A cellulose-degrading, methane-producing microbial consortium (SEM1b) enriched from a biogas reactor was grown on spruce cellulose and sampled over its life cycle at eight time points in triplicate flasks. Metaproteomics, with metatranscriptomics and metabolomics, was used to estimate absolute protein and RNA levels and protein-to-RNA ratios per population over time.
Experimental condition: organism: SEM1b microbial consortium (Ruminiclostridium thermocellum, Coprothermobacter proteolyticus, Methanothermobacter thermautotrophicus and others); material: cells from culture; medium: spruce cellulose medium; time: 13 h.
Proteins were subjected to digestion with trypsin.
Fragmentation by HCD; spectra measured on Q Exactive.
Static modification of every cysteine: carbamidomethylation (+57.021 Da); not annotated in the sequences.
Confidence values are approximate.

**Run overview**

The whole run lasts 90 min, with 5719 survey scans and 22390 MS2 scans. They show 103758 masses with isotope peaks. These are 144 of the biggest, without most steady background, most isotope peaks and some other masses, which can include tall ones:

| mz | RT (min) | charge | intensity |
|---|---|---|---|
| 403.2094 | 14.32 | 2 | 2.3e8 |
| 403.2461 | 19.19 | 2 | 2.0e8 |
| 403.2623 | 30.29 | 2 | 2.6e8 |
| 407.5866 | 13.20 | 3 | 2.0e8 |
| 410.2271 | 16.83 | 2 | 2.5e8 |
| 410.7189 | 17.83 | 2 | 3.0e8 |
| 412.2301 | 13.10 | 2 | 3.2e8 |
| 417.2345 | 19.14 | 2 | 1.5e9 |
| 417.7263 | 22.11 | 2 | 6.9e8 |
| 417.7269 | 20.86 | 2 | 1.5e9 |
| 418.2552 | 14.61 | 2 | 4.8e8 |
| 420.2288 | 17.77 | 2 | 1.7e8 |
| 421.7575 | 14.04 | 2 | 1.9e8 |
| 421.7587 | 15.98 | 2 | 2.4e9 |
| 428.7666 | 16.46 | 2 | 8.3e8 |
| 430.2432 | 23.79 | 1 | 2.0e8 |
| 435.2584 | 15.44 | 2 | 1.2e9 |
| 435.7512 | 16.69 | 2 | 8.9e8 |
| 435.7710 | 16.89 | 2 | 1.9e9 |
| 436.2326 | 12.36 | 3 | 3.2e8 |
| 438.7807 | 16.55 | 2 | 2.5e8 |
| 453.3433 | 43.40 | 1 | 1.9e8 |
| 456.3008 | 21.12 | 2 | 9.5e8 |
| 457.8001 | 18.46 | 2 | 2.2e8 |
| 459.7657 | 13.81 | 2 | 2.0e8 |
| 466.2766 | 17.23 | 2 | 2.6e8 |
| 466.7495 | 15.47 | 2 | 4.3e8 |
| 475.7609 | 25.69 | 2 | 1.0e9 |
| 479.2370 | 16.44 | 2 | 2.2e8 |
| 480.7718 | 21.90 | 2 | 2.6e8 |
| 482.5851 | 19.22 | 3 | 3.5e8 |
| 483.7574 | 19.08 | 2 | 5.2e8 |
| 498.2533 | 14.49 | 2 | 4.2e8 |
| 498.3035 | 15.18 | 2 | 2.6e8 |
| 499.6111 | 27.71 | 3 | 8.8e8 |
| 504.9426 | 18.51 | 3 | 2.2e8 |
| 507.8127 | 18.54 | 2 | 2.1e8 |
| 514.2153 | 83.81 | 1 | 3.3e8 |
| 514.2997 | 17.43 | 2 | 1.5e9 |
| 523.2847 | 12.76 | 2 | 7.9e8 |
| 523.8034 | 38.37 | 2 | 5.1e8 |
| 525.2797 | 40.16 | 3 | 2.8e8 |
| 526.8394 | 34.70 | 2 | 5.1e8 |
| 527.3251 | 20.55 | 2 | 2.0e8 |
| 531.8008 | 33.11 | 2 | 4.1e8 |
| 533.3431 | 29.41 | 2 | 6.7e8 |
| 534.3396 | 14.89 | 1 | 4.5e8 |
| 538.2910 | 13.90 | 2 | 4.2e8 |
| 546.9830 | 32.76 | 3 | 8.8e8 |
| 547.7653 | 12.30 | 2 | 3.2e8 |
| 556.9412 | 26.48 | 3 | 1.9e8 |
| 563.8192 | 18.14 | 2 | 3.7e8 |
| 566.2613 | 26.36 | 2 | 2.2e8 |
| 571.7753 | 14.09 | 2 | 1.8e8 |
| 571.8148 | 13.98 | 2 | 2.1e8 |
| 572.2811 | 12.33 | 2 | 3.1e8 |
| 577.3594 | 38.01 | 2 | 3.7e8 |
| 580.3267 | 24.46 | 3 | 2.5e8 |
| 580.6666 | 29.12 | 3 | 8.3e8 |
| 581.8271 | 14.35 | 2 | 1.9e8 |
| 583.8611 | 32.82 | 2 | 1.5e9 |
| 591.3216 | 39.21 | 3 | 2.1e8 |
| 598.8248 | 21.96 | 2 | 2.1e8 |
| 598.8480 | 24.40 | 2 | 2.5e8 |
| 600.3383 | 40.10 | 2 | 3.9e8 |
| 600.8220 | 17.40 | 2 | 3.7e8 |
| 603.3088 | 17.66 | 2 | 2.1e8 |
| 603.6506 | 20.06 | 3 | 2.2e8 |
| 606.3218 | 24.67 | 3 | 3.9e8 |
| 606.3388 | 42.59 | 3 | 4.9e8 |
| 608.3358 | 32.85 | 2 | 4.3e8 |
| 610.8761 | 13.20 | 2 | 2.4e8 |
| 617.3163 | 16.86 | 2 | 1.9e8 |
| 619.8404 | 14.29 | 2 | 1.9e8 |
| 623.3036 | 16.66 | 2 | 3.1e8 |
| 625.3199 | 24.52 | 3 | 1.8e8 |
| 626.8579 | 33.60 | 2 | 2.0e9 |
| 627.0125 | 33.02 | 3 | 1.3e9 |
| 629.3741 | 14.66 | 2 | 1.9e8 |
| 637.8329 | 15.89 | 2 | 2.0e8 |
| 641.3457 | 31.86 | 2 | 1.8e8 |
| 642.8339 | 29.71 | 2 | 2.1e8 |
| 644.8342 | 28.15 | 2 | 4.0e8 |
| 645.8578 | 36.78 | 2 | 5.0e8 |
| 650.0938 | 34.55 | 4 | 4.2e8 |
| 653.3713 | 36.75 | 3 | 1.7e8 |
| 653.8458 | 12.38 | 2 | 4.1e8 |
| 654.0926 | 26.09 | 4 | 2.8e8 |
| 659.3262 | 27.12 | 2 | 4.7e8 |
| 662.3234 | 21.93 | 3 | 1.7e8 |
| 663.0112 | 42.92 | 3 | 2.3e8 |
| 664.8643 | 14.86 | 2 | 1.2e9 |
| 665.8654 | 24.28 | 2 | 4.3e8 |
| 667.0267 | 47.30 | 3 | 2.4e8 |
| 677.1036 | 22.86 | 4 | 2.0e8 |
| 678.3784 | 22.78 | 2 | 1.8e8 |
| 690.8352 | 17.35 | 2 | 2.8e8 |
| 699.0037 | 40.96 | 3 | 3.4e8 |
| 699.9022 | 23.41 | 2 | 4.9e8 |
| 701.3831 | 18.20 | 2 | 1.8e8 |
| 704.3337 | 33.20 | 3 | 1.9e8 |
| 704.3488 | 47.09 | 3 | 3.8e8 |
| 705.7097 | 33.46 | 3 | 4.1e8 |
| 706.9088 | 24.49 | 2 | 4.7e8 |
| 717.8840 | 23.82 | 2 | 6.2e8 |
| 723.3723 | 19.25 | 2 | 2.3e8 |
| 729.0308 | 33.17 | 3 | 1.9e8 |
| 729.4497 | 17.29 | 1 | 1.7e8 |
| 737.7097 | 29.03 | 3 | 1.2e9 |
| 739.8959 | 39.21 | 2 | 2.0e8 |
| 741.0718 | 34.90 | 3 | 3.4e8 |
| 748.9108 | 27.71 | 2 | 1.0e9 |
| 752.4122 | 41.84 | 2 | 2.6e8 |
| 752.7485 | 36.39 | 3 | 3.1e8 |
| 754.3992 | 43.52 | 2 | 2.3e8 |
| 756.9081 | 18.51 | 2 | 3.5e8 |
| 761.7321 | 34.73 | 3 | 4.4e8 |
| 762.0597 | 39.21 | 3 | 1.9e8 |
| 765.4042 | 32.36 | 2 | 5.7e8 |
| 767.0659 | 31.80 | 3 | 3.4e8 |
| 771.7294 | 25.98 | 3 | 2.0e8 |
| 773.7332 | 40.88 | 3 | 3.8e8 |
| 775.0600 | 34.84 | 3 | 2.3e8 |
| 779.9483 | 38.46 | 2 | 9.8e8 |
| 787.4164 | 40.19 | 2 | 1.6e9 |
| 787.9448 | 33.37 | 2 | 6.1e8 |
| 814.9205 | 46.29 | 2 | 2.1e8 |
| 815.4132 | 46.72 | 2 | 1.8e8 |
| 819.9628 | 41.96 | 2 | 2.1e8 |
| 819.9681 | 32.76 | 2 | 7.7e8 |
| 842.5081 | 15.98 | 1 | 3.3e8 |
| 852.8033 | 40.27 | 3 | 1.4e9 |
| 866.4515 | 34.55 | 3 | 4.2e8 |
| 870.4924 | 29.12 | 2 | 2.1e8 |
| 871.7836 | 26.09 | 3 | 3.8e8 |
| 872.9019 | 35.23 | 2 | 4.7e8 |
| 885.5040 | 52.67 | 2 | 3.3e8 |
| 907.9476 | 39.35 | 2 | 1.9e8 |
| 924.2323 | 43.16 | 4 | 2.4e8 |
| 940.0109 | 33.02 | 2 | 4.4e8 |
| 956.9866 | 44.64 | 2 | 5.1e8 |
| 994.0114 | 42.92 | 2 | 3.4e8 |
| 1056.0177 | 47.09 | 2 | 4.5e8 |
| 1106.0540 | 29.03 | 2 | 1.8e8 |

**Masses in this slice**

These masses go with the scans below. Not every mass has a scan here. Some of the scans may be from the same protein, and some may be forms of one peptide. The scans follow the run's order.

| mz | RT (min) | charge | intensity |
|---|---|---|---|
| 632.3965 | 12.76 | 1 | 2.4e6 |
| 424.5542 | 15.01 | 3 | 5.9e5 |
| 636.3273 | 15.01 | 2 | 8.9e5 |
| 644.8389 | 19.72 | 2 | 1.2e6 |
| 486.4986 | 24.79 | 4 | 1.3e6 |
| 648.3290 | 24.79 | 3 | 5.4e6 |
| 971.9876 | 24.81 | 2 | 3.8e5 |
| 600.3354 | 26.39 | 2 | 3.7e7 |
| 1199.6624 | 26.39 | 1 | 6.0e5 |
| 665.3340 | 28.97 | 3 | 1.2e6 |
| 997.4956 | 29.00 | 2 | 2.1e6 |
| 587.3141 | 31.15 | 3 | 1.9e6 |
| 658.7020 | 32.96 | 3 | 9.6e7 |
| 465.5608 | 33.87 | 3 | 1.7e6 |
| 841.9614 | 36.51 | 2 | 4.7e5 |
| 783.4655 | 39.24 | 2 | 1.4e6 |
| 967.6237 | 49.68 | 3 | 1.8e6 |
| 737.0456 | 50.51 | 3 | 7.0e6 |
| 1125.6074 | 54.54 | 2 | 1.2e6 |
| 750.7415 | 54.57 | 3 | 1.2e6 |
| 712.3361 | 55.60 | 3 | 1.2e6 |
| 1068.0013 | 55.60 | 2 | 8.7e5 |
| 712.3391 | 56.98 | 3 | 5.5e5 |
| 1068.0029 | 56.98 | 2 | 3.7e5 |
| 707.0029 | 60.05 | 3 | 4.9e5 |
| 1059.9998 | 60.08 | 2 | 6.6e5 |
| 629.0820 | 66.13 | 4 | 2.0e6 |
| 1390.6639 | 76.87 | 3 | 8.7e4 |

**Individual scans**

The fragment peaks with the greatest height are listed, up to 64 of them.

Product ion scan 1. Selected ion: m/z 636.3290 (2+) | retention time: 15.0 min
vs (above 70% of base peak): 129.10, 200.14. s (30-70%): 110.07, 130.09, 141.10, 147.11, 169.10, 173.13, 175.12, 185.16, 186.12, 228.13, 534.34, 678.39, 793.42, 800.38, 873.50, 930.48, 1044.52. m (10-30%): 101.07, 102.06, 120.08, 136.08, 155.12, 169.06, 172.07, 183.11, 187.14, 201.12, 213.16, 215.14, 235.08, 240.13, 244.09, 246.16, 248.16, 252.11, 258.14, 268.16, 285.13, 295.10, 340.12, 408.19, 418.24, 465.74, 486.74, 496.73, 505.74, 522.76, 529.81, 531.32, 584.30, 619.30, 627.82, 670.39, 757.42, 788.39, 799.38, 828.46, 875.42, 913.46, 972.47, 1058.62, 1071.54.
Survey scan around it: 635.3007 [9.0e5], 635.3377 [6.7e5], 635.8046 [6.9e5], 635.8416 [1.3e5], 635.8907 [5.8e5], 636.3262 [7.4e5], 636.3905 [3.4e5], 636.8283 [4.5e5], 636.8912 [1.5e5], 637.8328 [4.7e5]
Annotation: y1 at 175.12, y2 at 246.16, y6 at 670.39, y7 at 757.42, y8 at 828.46, y10 at 1071.54, b2 at 201.12, b2-H2O at 183.11, a2 at 173.13, precursor-NH3²⁺ at 627.82, Imm-E at 102.06
Best match: TVNEASPIVDAR (confidence 0.90)
From: Type II secretion system protein E (Cthe_1339, A3DF42, Acetivibrio thermocellus)

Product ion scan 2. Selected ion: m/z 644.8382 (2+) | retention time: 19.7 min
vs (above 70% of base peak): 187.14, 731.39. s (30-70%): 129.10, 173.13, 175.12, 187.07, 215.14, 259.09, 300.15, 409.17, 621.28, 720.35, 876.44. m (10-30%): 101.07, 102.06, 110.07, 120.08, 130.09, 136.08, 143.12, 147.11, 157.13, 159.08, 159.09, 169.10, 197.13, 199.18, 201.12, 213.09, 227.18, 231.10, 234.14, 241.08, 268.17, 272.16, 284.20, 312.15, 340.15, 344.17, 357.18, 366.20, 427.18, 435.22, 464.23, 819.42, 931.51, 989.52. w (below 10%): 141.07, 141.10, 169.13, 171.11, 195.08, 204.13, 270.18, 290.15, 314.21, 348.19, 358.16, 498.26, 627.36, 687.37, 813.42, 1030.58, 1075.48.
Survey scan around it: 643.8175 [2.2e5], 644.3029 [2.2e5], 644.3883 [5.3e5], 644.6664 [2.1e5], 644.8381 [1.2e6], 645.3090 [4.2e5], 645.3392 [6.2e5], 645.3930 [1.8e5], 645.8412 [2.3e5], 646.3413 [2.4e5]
Annotation: y1 at 147.11, y2 at 234.14, y4 at 464.23, y7 at 731.39, y7²⁺ at 366.20, y9 at 931.51, y10 at 1030.58, b2 at 259.09, b3 at 358.16, y1-H2O at 129.10, y1-NH3 at 130.09, b2-H2O at 241.08, b3-H2O at 340.15, b4-H2O at 427.18, a1 at 102.06, a2 at 231.10, internal PAV at 268.17, internal AVT at 272.16, internal PAVTE at 498.26
Best match: EEVSIPAVTESK (confidence 0.99)
From: Carboxyl-protease (COPRO5265_0964, B5Y942, Coprothermobacter proteolyticus)

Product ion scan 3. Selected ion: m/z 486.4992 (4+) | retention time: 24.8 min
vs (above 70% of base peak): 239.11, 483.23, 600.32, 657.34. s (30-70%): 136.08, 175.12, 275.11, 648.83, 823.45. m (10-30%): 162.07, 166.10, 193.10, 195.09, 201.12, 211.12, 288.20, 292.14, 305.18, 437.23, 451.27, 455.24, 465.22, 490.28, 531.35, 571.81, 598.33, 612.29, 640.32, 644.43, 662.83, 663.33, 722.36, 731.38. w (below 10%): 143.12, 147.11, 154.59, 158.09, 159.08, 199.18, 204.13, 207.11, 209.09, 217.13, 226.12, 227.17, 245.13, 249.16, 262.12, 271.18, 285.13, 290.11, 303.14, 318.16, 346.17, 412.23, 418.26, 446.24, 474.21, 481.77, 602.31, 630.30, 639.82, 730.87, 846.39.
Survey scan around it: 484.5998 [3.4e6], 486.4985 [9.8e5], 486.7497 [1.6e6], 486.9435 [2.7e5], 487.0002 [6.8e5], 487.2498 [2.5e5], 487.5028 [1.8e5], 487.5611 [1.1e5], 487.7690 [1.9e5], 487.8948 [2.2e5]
Annotation: y1 at 175.12, y2 at 288.20, y3 at 451.27, y4 at 598.33, y6 at 823.45, y6²⁺ at 412.23, y7²⁺ at 490.28, y8²⁺ at 571.81, y9²⁺ at 600.32, y10²⁺ at 657.34, y11²⁺ at 730.87, b2 at 239.11, b4 at 483.23, b5 at 630.30, y1-NH3 at 158.09, y2-NH3 at 271.18, y7-NH3²⁺ at 481.77, y10-NH3²⁺ at 648.83, y11-NH3²⁺ at 722.36, b3-H2O at 318.16, b4-H2O at 465.22, b5-H2O at 612.29, b8-NH3²⁺ at 474.21, a2 at 211.12, a4 at 455.24, a5 at 602.31, internal PF-CO at 217.13, internal PQ at 226.12, internal PF at 245.13, internal FN at 262.12, internal TPF at 346.17, Imm-Y at 136.08, y11²⁺ M+1 at 731.38
Best match: HTPFFNGYRPQFYIR (confidence 0.99)
From: Elongation factor Tu (tuf, B5Y989, Coprothermobacter proteolyticus)

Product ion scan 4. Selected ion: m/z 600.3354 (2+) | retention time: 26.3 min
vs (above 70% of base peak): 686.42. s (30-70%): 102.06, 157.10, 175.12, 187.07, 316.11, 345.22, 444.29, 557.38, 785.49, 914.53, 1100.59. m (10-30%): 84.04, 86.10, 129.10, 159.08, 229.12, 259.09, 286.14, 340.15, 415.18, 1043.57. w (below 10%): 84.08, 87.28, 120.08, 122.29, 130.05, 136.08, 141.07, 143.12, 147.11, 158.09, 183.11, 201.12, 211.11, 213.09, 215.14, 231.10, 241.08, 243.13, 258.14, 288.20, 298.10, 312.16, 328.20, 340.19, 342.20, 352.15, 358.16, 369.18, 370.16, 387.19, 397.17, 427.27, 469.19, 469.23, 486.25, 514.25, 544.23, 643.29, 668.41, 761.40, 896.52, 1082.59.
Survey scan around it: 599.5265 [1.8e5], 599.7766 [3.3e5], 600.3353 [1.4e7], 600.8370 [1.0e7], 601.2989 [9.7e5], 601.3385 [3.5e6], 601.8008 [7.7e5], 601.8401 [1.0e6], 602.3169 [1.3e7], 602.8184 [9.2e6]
Annotation: y1 at 175.12, y2 at 288.20, y3 at 345.22, y4 at 444.29, y5 at 557.38, y6 at 686.42, y7 at 785.49, y8 at 914.53, y9 at 1043.57, y10 at 1100.59, b2 at 157.10, b3 at 286.14, b4 at 415.18, b5 at 514.25, b6 at 643.29, y1-NH3 at 158.09, y3-NH3 at 328.20, y4-NH3 at 427.27, y6-H2O at 668.41, y8-H2O at 896.52, y10-H2O at 1082.59, b4-H2O at 397.17, a2 at 129.10, a3 at 258.14, a4 at 387.19, a5 at 486.25, internal GE-CO at 159.08, internal GE at 187.07, internal EV-CO at 201.12, internal EV-H2O at 211.11, internal EI-CO at 215.14, internal EV at 229.12, internal EE-CO at 231.10, internal EE-H2O at 241.08, internal EI at 243.13, internal EE at 259.09, internal GEE-H2O at 298.10, internal GEE at 316.11, internal EEV-H2O at 340.15, internal VEI at 342.20, internal EEV at 358.16, Imm-E-H2O at 84.04, Imm-L/I at 86.10, Imm-E at 102.06
Best match: VGEEVEIVGLR (confidence 0.99)
From: Elongation factor Tu (tuf, B5Y989, Coprothermobacter proteolyticus)

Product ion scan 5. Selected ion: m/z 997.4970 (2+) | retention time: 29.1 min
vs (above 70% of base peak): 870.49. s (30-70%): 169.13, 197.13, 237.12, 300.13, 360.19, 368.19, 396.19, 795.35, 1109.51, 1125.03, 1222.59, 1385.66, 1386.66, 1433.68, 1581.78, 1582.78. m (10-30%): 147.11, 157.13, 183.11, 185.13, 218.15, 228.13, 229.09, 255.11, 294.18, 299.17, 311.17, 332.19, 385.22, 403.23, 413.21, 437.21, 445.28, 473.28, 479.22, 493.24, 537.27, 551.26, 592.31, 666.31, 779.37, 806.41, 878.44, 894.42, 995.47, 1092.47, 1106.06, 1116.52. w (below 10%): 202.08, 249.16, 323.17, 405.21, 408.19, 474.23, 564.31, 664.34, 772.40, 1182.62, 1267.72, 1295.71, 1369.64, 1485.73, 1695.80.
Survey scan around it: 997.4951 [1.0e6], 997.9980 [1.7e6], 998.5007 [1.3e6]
Annotation: y1 at 147.11, y2 at 294.18, y4 at 537.27, y5 at 666.31, y6 at 795.35, b2 at 185.13, b4 at 299.17, b12-NH3 at 1182.62, a2 at 157.13, internal GGVP at 311.17, internal PVY at 360.19, internal PVYI at 473.28
Best match: IAGGVPVYINTNEEENFK (confidence 0.90)
From: Aminotransferase (SAMN05660923_01551, A0A1H2Y8P3, Tepidimicrobium xylanilyticum)

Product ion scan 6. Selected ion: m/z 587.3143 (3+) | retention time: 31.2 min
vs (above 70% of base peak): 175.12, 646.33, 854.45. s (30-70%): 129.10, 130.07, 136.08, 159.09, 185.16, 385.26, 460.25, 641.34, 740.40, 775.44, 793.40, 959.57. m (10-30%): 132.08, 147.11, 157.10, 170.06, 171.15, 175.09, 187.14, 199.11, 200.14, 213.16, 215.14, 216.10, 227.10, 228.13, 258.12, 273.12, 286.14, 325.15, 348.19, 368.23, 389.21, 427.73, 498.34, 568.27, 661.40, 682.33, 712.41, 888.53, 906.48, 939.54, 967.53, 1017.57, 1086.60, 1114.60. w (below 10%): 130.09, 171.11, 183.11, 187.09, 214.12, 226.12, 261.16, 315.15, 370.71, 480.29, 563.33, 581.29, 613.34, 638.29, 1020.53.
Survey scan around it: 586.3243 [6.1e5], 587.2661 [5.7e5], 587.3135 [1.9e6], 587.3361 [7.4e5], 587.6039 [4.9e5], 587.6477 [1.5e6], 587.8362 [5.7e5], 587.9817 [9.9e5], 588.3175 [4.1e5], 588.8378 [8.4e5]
Annotation: y1 at 175.12, y3 at 389.21, y4 at 460.25, y5 at 646.33, y6 at 793.40, y7 at 906.48, y8 at 1020.53, b2 at 216.10, b6 at 641.34, b7 at 740.40, b7²⁺ at 370.71, b8 at 854.45, b8²⁺ at 427.73, b9 at 967.53, b10 at 1114.60, y2-NH3 at 273.12, y5-NH3²⁺ at 315.15, a6 at 613.34, a7 at 712.41, a9 at 939.54, a10 at 1086.60, internal AV at 171.11, internal PT at 199.11, internal NL-CO at 200.14, internal VN at 214.12, internal NL at 228.13, internal WA at 258.12, internal AVD at 286.14, Imm-W at 159.09
Best match: NTRPTAVNLFWAVDR (confidence 0.99)
From: Methylthioribose-1-phosphate isomerase (mtnA, L7VT51, Thermoclostridium stercorarium)

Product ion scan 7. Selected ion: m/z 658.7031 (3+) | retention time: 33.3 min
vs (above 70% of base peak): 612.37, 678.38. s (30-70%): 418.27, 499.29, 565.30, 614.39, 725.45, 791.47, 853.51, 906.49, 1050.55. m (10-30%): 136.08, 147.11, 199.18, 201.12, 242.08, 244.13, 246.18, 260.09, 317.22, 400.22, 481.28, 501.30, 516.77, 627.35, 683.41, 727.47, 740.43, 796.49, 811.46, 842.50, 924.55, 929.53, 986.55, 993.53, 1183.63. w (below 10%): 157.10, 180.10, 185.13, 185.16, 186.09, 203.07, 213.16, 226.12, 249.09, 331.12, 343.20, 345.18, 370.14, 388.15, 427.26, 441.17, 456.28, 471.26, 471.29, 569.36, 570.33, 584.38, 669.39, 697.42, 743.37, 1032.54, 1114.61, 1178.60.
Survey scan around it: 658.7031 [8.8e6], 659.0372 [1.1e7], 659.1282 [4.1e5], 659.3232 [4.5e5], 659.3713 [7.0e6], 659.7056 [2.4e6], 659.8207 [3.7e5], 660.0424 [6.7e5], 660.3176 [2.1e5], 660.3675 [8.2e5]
Annotation: no assignments
Best match: none found

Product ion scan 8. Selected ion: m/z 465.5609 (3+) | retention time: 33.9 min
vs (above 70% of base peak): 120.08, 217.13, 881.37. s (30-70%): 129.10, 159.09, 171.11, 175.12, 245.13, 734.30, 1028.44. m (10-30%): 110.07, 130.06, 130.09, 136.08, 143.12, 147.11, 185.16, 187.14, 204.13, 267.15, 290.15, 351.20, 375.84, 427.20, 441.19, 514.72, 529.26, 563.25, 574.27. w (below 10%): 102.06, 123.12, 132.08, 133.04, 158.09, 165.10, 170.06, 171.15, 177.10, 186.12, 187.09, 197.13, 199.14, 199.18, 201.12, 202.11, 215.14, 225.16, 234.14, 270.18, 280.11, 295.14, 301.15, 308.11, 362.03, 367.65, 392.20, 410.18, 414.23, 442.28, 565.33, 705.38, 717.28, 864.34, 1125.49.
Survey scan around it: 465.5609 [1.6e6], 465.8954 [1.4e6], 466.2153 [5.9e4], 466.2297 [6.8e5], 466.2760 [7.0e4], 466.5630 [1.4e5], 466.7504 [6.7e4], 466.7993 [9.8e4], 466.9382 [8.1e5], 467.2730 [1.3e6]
Annotation: no assignments
Best match: unassigned
Some peaks fit a peptide that may have been co-isolated: KGDIDWDTIFGK, charge 3, m/z 465.57; its peaks: y1 at 147.11, b2 at 186.12, y2 at 204.13, b3 at 301.15, y3 at 351.20, b4 at 414.23, b5 at 529.26, y5 at 565.33

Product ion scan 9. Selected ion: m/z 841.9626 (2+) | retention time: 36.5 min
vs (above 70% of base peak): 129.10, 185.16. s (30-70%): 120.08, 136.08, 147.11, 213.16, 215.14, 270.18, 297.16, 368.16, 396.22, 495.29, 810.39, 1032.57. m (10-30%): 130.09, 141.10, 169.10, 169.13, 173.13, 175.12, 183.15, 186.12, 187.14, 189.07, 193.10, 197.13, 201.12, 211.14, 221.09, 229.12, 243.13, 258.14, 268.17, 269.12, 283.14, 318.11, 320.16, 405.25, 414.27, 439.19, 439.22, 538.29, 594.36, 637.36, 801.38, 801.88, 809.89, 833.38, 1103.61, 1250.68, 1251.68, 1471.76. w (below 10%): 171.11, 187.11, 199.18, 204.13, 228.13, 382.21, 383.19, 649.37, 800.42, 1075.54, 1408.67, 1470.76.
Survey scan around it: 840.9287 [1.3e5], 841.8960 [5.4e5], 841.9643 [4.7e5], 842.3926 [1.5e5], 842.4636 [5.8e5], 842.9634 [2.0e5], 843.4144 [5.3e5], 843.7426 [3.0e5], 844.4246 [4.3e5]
Annotation: y1 at 147.11, y3 at 439.22, y4 at 538.29, y5 at 637.36, y9 at 1032.57, y10 at 1103.61, y11 at 1250.68, y13 at 1470.76, b2 at 213.16, b3 at 270.18, y1-H2O at 129.10, y1-NH3 at 130.09, y2-H2O at 258.14, a2 at 185.16, internal PAQ at 297.16, internal VGY at 320.16, internal GYF at 368.16, internal PAQV at 396.22, internal PAQVV at 495.29, internal PAQVVV at 594.36, Imm-F at 120.08, Imm-Y at 136.08, y11 M+1 at 1251.68, y13 M+1 at 1471.76
Best match: IVGYFAPAQVVVYEK (confidence 0.99)
From: Carboxyl-protease (COPRO5265_0964, B5Y942, Coprothermobacter proteolyticus)

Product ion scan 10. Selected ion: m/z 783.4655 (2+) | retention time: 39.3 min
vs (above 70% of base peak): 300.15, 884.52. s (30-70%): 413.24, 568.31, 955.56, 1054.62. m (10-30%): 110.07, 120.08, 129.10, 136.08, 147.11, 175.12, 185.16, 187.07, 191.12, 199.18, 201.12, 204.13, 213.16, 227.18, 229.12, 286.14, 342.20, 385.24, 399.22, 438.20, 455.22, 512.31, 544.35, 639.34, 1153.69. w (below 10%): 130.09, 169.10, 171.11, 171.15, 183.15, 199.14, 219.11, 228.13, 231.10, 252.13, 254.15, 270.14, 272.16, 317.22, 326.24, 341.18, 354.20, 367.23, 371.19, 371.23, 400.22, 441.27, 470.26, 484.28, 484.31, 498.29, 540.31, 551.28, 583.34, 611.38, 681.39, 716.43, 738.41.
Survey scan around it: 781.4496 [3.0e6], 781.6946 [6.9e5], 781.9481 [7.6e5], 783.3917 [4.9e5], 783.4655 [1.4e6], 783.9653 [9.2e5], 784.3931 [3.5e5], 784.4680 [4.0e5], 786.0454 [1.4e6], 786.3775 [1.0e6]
Annotation: y1 at 147.11, y2 at 204.13, y3 at 317.22, y5 at 544.35, y7 at 716.43, y9 at 884.52, y10 at 955.56, y11 at 1054.62, y12 at 1153.69, b2 at 187.07, b3 at 300.15, b4 at 413.24, b5 at 512.31, b6 at 611.38, y1-H2O at 129.10, y1-NH3 at 130.09, a3 at 272.16, a4 at 385.24, a5 at 484.31, internal AP at 169.10, internal VV-CO at 171.15, internal IV-CO at 185.16, internal VV at 199.14, internal LI-CO at 199.18, internal DL-CO at 201.12, internal IV at 213.16, internal LI at 227.18, internal NI at 228.13, internal DL at 229.12, internal PAT-H2O at 252.13, internal PAT at 270.14, internal LIV at 326.24, internal APAT at 341.18, internal DLI at 342.20, internal VVAP at 367.23, internal TANI at 400.22, internal DLIV at 441.27, internal PATAN at 455.22, internal PATANI at 568.31
Best match: ADLIVVAPATANIIGK (confidence 0.99)
From: Coenzyme A biosynthesis bifunctional protein CoaBC (coaBC, A3DF16, Acetivibrio thermocellus)
Looks chimeric with: GIDIALFSAGASVSEK, charge 2, m/z 782.91; its peaks: b2 at 171.11, b3 at 286.14, b4 at 399.22, b5 at 470.26, b6 at 583.34

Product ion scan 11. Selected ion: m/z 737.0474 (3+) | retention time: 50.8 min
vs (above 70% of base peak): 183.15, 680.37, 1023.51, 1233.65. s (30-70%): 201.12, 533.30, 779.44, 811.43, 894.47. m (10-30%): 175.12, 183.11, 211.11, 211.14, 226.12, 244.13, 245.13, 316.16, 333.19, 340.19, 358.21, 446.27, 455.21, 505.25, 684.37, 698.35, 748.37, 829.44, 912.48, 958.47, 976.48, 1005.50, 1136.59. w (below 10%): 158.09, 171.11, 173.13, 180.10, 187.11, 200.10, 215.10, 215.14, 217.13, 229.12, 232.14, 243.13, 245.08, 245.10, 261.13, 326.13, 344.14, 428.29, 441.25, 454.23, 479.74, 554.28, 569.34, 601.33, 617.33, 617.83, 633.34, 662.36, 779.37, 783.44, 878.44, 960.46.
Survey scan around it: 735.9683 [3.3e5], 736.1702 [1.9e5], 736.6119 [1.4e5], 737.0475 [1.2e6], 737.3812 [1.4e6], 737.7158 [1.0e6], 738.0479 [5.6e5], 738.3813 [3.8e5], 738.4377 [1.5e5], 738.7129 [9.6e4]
Annotation: y1 at 175.12, y2 at 232.14, y3 at 333.19, y4 at 446.27, y5 at 533.30, y6 at 680.37, y7 at 779.44, y8 at 894.47, y9 at 1023.51, y10 at 1136.59, y11 at 1233.65, y11²⁺ at 617.33, b2 at 229.12, b3 at 344.14, b7 at 829.44, b8 at 976.48, y1-NH3 at 158.09, y3-NH3 at 316.16, y6-H2O at 662.36, y9-H2O at 1005.50, b2-H2O at 211.11, b3-H2O at 326.13, b4-H2O at 454.23, b4-NH3 at 455.21, b6-H2O at 698.35, b7-H2O at 811.43, b8-CH4SO at 912.48, b8-H2O at 958.47, b8-H2O²⁺ at 479.74, a2 at 201.12, internal PI-CO at 183.15, internal VD-CO at 187.11, internal PI at 211.14, internal VD at 215.10, internal IT at 215.14, internal PF-CO at 217.13, internal IE at 243.13, internal DK at 244.13, internal ED at 245.08, internal M(ox)P at 245.10, internal PF at 245.13, internal LM(ox) at 261.13, internal PIE at 340.19, internal PFL at 358.21, internal PFLM(ox) at 505.25, internal PIEDV at 554.28, y11²⁺ M+1 at 617.83
Best match: EVDKPFLM(ox)PIEDVFSITGR (confidence 0.99)
From: Elongation factor Tu (tuf, B5Y989, Coprothermobacter proteolyticus)

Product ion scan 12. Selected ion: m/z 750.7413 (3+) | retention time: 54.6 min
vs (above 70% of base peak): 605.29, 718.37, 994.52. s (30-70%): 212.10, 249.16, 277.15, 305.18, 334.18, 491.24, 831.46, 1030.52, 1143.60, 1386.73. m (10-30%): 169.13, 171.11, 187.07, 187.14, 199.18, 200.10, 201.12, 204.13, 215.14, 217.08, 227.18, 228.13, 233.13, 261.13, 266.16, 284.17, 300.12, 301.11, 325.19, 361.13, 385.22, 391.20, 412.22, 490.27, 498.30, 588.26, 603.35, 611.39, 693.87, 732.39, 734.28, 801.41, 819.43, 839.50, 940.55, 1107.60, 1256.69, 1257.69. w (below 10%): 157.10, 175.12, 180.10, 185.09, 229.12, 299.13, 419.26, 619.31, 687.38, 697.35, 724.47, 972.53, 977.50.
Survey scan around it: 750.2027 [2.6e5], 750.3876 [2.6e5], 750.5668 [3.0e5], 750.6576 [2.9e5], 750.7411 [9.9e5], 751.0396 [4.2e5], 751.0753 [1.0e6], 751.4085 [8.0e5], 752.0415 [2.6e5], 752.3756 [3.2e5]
Annotation: y2 at 204.13, y3 at 305.18, y5 at 491.24, y6 at 605.29, y7 at 718.37, y8 at 831.46, y9 at 994.52, y10 at 1107.60, b2 at 171.11, b3 at 334.18, b6 at 603.35, b7 at 732.39, b8 at 819.43, b10 at 1030.52, b11 at 1143.60, b12 at 1256.69, y6-NH3 at 588.26, y9-NH3 at 977.50, b8-H2O at 801.41, internal GV at 157.10, internal SP at 185.09, internal GE at 187.07, internal LI-CO at 199.18, internal VE-CO at 201.12, internal PN at 212.10, internal ES at 217.08, internal LI at 227.18, internal NL at 228.13, internal VE at 229.12, internal YL-CO at 249.16, internal YL at 277.15, internal SPN at 299.13, internal NGE at 301.11, internal PNL at 325.19, internal GYLG at 391.20, internal SPNL at 412.22, b12 M+1 at 1257.69
Best match: IGYLGVESPNLIYLINGETGK (confidence 0.99)
From: Oligogalacturonate lyase domain-containing protein (Cst_c17250, L7VKQ8, Thermoclostridium stercorarium)
Looks chimeric with: SGTDMLM(ox)IPSDFTDILLTHK, charge 3, m/z 751.04; its peaks: y2 at 284.17, b4 at 361.13, y3 at 385.22, y4 at 498.30, y5 at 611.39, y6 at 724.47, y7 at 839.50, y8 at 940.55, y12 at 1386.73

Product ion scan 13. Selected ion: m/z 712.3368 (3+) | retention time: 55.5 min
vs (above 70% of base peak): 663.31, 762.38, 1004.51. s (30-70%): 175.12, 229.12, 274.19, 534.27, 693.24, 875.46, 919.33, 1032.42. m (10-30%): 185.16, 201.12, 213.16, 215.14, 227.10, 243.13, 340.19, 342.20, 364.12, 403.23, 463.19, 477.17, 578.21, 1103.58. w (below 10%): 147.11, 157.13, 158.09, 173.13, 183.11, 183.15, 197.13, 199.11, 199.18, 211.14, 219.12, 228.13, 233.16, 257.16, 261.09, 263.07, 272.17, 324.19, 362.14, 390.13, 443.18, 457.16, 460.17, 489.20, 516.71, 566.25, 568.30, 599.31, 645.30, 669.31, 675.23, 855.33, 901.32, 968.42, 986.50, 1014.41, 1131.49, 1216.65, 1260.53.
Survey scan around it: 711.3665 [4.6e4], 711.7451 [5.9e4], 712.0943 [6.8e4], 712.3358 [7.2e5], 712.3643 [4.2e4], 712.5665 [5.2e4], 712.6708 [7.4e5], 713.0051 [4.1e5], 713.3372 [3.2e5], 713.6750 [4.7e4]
Annotation: y1 at 175.12, y2 at 274.19, y3 at 403.23, y4 at 534.27, y5 at 663.31, y6 at 762.38, y7 at 875.46, y8 at 1004.51, y9 at 1103.58, y10 at 1216.65, b3 at 364.12, b4 at 463.19, b5 at 578.21, b6 at 693.24, b8 at 919.33, b9 at 1032.42, b10 at 1131.49, b11 at 1260.53, y1-NH3 at 158.09, y2-NH3 at 257.16, y5-H2O at 645.30, y8-H2O at 986.50, b6-H2O at 675.23, b8-CH4SO at 855.33, b8-H2O at 901.32, b9-CH4SO at 968.42, b9-H2O at 1014.41, internal LV-CO at 185.16, internal PE-CO at 199.11, internal VE-CO at 201.12, internal LV at 213.16, internal EL-CO at 215.14, internal PE at 227.10, internal VE at 229.12, internal EL at 243.13, internal EM at 261.09, internal DM(ox) at 263.07, internal ELV-H2O at 324.19, internal PEL at 340.19, internal ELV at 342.20, internal DM(ox)V at 362.14, internal EME at 390.13, internal DDPE at 457.16, internal DM(ox)VD at 477.17, internal VEME at 489.20, internal PELVE at 568.30
Best match: TDM(ox)VDDPELVELVEMEVR (confidence 0.99)
From: Elongation factor Tu (tuf, B5Y989, Coprothermobacter proteolyticus)

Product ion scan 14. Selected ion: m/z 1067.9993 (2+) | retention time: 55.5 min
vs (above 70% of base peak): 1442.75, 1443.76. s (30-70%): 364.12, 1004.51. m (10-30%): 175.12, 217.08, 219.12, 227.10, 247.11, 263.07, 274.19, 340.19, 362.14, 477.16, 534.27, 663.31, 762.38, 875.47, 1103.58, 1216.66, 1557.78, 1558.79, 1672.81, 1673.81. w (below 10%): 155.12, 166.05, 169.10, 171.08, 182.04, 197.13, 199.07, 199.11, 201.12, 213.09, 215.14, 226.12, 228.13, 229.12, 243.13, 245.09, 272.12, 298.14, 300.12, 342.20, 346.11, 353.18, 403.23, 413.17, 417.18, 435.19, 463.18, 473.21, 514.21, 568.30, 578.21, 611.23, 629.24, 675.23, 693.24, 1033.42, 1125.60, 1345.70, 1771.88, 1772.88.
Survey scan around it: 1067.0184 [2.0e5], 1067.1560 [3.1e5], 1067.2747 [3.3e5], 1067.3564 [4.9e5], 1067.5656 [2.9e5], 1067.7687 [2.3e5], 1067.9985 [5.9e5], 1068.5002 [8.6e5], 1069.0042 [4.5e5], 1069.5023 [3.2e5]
Same neutral mass as scan 13, in a different charge state and at about the same time. Shared peaks include that scan's y3, y4, y5, y6, y7, y8, y9 and y10.
Annotation: y1 at 175.12, y2 at 274.19, y3 at 403.23, y4 at 534.27, y5 at 663.31, y6 at 762.38, y7 at 875.47, y8 at 1004.51, y9 at 1103.58, y10 at 1216.66, y11 at 1345.70, y12 at 1442.75, y13 at 1557.78, y14 at 1672.81, y15 at 1771.88, b2 at 217.08, b3 at 364.12, b4 at 463.18, b5 at 578.21, b6 at 693.24, b2-H2O at 199.07, b3-CH4SO at 300.12, b3-H2O at 346.11, b5-CH4SO at 514.21, b6-CH4SO at 629.24, b6-H2O at 675.23, a4 at 435.19, internal PE-CO at 199.11, internal VE-CO at 201.12, internal DP at 213.09, internal EL-CO at 215.14, internal M(ox)V-CO at 219.12, internal PE at 227.10, internal VE at 229.12, internal EL at 243.13, internal M(ox)V at 247.11, internal DM(ox) at 263.07, internal PEL at 340.19, internal ELV at 342.20, internal DM(ox)V at 362.14, internal DM(ox)VD at 477.16, internal PELVE at 568.30, y12 M+1 at 1443.76, y13 M+1 at 1558.79, y14 M+1 at 1673.81
Best match: TDM(ox)VDDPELVELVEMEVR (confidence 0.99)
From: Elongation factor Tu (tuf, B5Y989, Coprothermobacter proteolyticus)

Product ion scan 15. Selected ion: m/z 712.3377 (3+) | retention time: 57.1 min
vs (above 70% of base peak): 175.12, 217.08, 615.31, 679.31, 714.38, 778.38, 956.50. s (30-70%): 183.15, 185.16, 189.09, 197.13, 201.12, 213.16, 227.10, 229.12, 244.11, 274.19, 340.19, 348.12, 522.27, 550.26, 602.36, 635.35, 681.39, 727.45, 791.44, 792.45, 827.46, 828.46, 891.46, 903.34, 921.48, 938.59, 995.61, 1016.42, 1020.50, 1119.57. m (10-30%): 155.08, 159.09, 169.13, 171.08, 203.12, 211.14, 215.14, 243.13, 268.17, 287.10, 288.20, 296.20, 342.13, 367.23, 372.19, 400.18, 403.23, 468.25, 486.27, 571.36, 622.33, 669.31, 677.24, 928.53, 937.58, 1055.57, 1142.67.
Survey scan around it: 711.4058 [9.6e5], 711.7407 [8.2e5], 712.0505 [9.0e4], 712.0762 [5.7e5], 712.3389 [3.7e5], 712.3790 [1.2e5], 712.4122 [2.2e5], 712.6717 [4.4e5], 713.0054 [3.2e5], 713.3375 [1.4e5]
Same precursor as scan 13, but 2 min later. A modification may sit on another residue here, which would move the fragments between the two sites. Recurring here: that scan's y1, y2 and y3.
Annotation: y1 at 175.12, y2 at 274.19, y3 at 403.23, y4 at 550.26, y5 at 679.31, y6 at 778.38, y7 at 891.46, y8 at 1020.50, y9 at 1119.57, b2 at 217.08, b3 at 348.12, b6 at 677.24, b8 at 903.34, b9 at 1016.42, y4-CH4SO at 486.27, y5-CH4SO at 615.31, y6-CH4SO at 714.38, y7-CH4SO at 827.46, y8-CH4SO at 956.50, y9-CH4SO at 1055.57, a2 at 189.09, internal PEL at 340.19, internal DPE at 342.13
Best match: TDMVDDPELVELVEM(ox)EVR (confidence 0.99)
From: Elongation factor Tu (tuf, B5Y989, Coprothermobacter proteolyticus)

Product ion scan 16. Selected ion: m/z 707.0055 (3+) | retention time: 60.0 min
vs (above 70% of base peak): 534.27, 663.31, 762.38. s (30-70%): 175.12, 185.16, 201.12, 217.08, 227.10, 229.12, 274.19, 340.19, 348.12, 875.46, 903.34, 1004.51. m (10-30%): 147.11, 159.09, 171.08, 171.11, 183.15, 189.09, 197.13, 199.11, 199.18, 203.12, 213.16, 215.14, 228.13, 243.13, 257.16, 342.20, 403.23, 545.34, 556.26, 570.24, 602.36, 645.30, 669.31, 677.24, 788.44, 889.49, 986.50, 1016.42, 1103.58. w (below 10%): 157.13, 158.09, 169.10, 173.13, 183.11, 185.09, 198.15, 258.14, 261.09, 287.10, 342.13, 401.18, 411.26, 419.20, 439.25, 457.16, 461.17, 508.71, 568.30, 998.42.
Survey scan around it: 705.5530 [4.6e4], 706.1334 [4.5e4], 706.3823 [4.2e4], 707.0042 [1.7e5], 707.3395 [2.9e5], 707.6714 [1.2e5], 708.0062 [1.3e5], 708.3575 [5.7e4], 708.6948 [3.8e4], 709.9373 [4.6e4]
Against scan 14, the neutral mass is about 15.99 Da lighter. Shared peaks include that scan's y2, y3, y4, y5, y6, y7, y8 and y9. Shifted by that mass: that scan's b3 to 348.12, b6 to 677.24.
Annotation: y1 at 175.12, y2 at 274.19, y3 at 403.23, y4 at 534.27, y5 at 663.31, y6 at 762.38, y7 at 875.46, y8 at 1004.51, y9 at 1103.58, b2 at 217.08, b3 at 348.12, b6 at 677.24, b8 at 903.34, b9 at 1016.42, y1-NH3 at 158.09, y2-NH3 at 257.16, y5-H2O at 645.30, y8-H2O at 986.50, b9-H2O at 998.42, a2 at 189.09, internal LV-CO at 185.16, internal PE-CO at 199.11, internal VE-CO at 201.12, internal LV at 213.16, internal EL-CO at 215.14, internal PE at 227.10, internal VE at 229.12, internal EL at 243.13, internal EM at 261.09, internal PEL at 340.19, internal DPE at 342.13, internal ELV at 342.20, internal PELV at 439.25, internal DDPE at 457.16, internal DMVD at 461.17, internal PELVE at 568.30
Best match: TDMVDDPELVELVEMEVR (confidence 0.99)
From: Elongation factor Tu (tuf, B5Y989, Coprothermobacter proteolyticus)

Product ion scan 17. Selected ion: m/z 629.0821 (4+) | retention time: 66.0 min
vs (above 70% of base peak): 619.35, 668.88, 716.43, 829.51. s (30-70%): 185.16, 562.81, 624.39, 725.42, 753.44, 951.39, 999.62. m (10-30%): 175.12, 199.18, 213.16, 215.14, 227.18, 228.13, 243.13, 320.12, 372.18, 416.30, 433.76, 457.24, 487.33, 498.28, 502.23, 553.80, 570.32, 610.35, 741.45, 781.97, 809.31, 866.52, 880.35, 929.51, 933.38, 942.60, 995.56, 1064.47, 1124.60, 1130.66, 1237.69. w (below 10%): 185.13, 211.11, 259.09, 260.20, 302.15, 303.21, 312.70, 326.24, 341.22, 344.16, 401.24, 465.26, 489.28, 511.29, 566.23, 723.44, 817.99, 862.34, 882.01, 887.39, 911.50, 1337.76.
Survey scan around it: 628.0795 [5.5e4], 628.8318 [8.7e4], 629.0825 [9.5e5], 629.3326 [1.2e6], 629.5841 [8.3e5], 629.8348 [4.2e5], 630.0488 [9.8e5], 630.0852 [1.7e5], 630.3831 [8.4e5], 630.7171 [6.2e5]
Annotation: no assignments
Best match: unknown

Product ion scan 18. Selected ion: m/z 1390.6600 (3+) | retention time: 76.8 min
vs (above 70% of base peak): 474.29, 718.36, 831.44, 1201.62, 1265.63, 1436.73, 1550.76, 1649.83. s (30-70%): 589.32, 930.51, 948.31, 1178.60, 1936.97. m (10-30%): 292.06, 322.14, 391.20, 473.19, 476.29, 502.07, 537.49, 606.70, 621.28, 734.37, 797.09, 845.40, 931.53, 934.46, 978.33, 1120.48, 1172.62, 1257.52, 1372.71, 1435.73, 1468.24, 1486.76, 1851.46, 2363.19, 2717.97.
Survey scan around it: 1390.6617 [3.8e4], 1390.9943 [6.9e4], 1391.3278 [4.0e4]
Annotation: no assignments
Best match: unidentified

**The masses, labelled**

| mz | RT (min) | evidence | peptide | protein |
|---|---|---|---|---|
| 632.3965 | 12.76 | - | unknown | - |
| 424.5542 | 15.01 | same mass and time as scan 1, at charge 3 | TVNEASPIVDAR | Type II secretion system protein E (A3DF42) |
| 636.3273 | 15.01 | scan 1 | TVNEASPIVDAR | Type II secretion system protein E (A3DF42) |
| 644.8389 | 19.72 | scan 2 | EEVSIPAVTESK | Carboxyl-protease (B5Y942) |
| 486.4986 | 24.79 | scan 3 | HTPFFNGYRPQFYIR | tuf |
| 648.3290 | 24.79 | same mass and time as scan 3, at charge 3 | HTPFFNGYRPQFYIR | tuf |
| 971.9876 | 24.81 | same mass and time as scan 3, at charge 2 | HTPFFNGYRPQFYIR | tuf |
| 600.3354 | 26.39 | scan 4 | VGEEVEIVGLR | tuf |
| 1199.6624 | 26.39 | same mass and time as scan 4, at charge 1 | VGEEVEIVGLR | tuf |
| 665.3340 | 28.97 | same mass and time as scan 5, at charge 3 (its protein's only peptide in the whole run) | IAGGVPVYINTNEEENFK | Aminotransferase (A0A1H2Y8P3) (rests on one peptide) |
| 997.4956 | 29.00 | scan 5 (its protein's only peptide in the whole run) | IAGGVPVYINTNEEENFK | Aminotransferase (A0A1H2Y8P3) (rests on one peptide) |
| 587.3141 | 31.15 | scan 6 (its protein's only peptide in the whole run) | NTRPTAVNLFWAVDR | mtnA (rests on one peptide) |
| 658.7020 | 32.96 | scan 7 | unknown | - |
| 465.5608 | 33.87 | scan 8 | unknown | - |
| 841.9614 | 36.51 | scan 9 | IVGYFAPAQVVVYEK | Carboxyl-protease (B5Y942) |
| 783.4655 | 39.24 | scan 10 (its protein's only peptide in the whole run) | ADLIVVAPATANIIGK | coaBC (rests on one peptide) |
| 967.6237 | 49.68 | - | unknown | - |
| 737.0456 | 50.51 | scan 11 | EVDKPFLM(ox)PIEDVFSITGR | tuf |
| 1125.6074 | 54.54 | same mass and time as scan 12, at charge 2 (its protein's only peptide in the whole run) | IGYLGVESPNLIYLINGETGK | Oligogalacturonate lyase domain-containing protein (L7VKQ8) (rests on one peptide) |
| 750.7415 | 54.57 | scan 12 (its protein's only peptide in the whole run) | IGYLGVESPNLIYLINGETGK | Oligogalacturonate lyase domain-containing protein (L7VKQ8) (rests on one peptide) |
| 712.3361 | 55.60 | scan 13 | TDM(ox)VDDPELVELVEMEVR | tuf |
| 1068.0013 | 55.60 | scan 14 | TDM(ox)VDDPELVELVEMEVR | tuf |
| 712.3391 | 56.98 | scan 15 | TDMVDDPELVELVEM(ox)EVR | tuf |
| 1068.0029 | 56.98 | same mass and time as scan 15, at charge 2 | TDMVDDPELVELVEM(ox)EVR | tuf |
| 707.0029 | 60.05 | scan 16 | TDMVDDPELVELVEMEVR | tuf |
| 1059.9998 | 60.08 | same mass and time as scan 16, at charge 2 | TDMVDDPELVELVEMEVR | tuf |
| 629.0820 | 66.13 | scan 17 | unknown | - |
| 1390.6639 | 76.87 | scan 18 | unknown | - |

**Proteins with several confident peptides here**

- Scans 2 and 9: 2 peptides of Carboxyl-protease (COPRO5265_0964, B5Y942, Coprothermobacter proteolyticus). These scans cover residues 183-194 and 250-264 of its 377 residues.
- Scans 3, 4, 11, 13, 14, 15 and 16: 4 peptides of Elongation factor Tu (tuf, B5Y989, Coprothermobacter proteolyticus). These scans cover residues 138-155, 216-234, 249-259 and 331-345 of its 405 residues.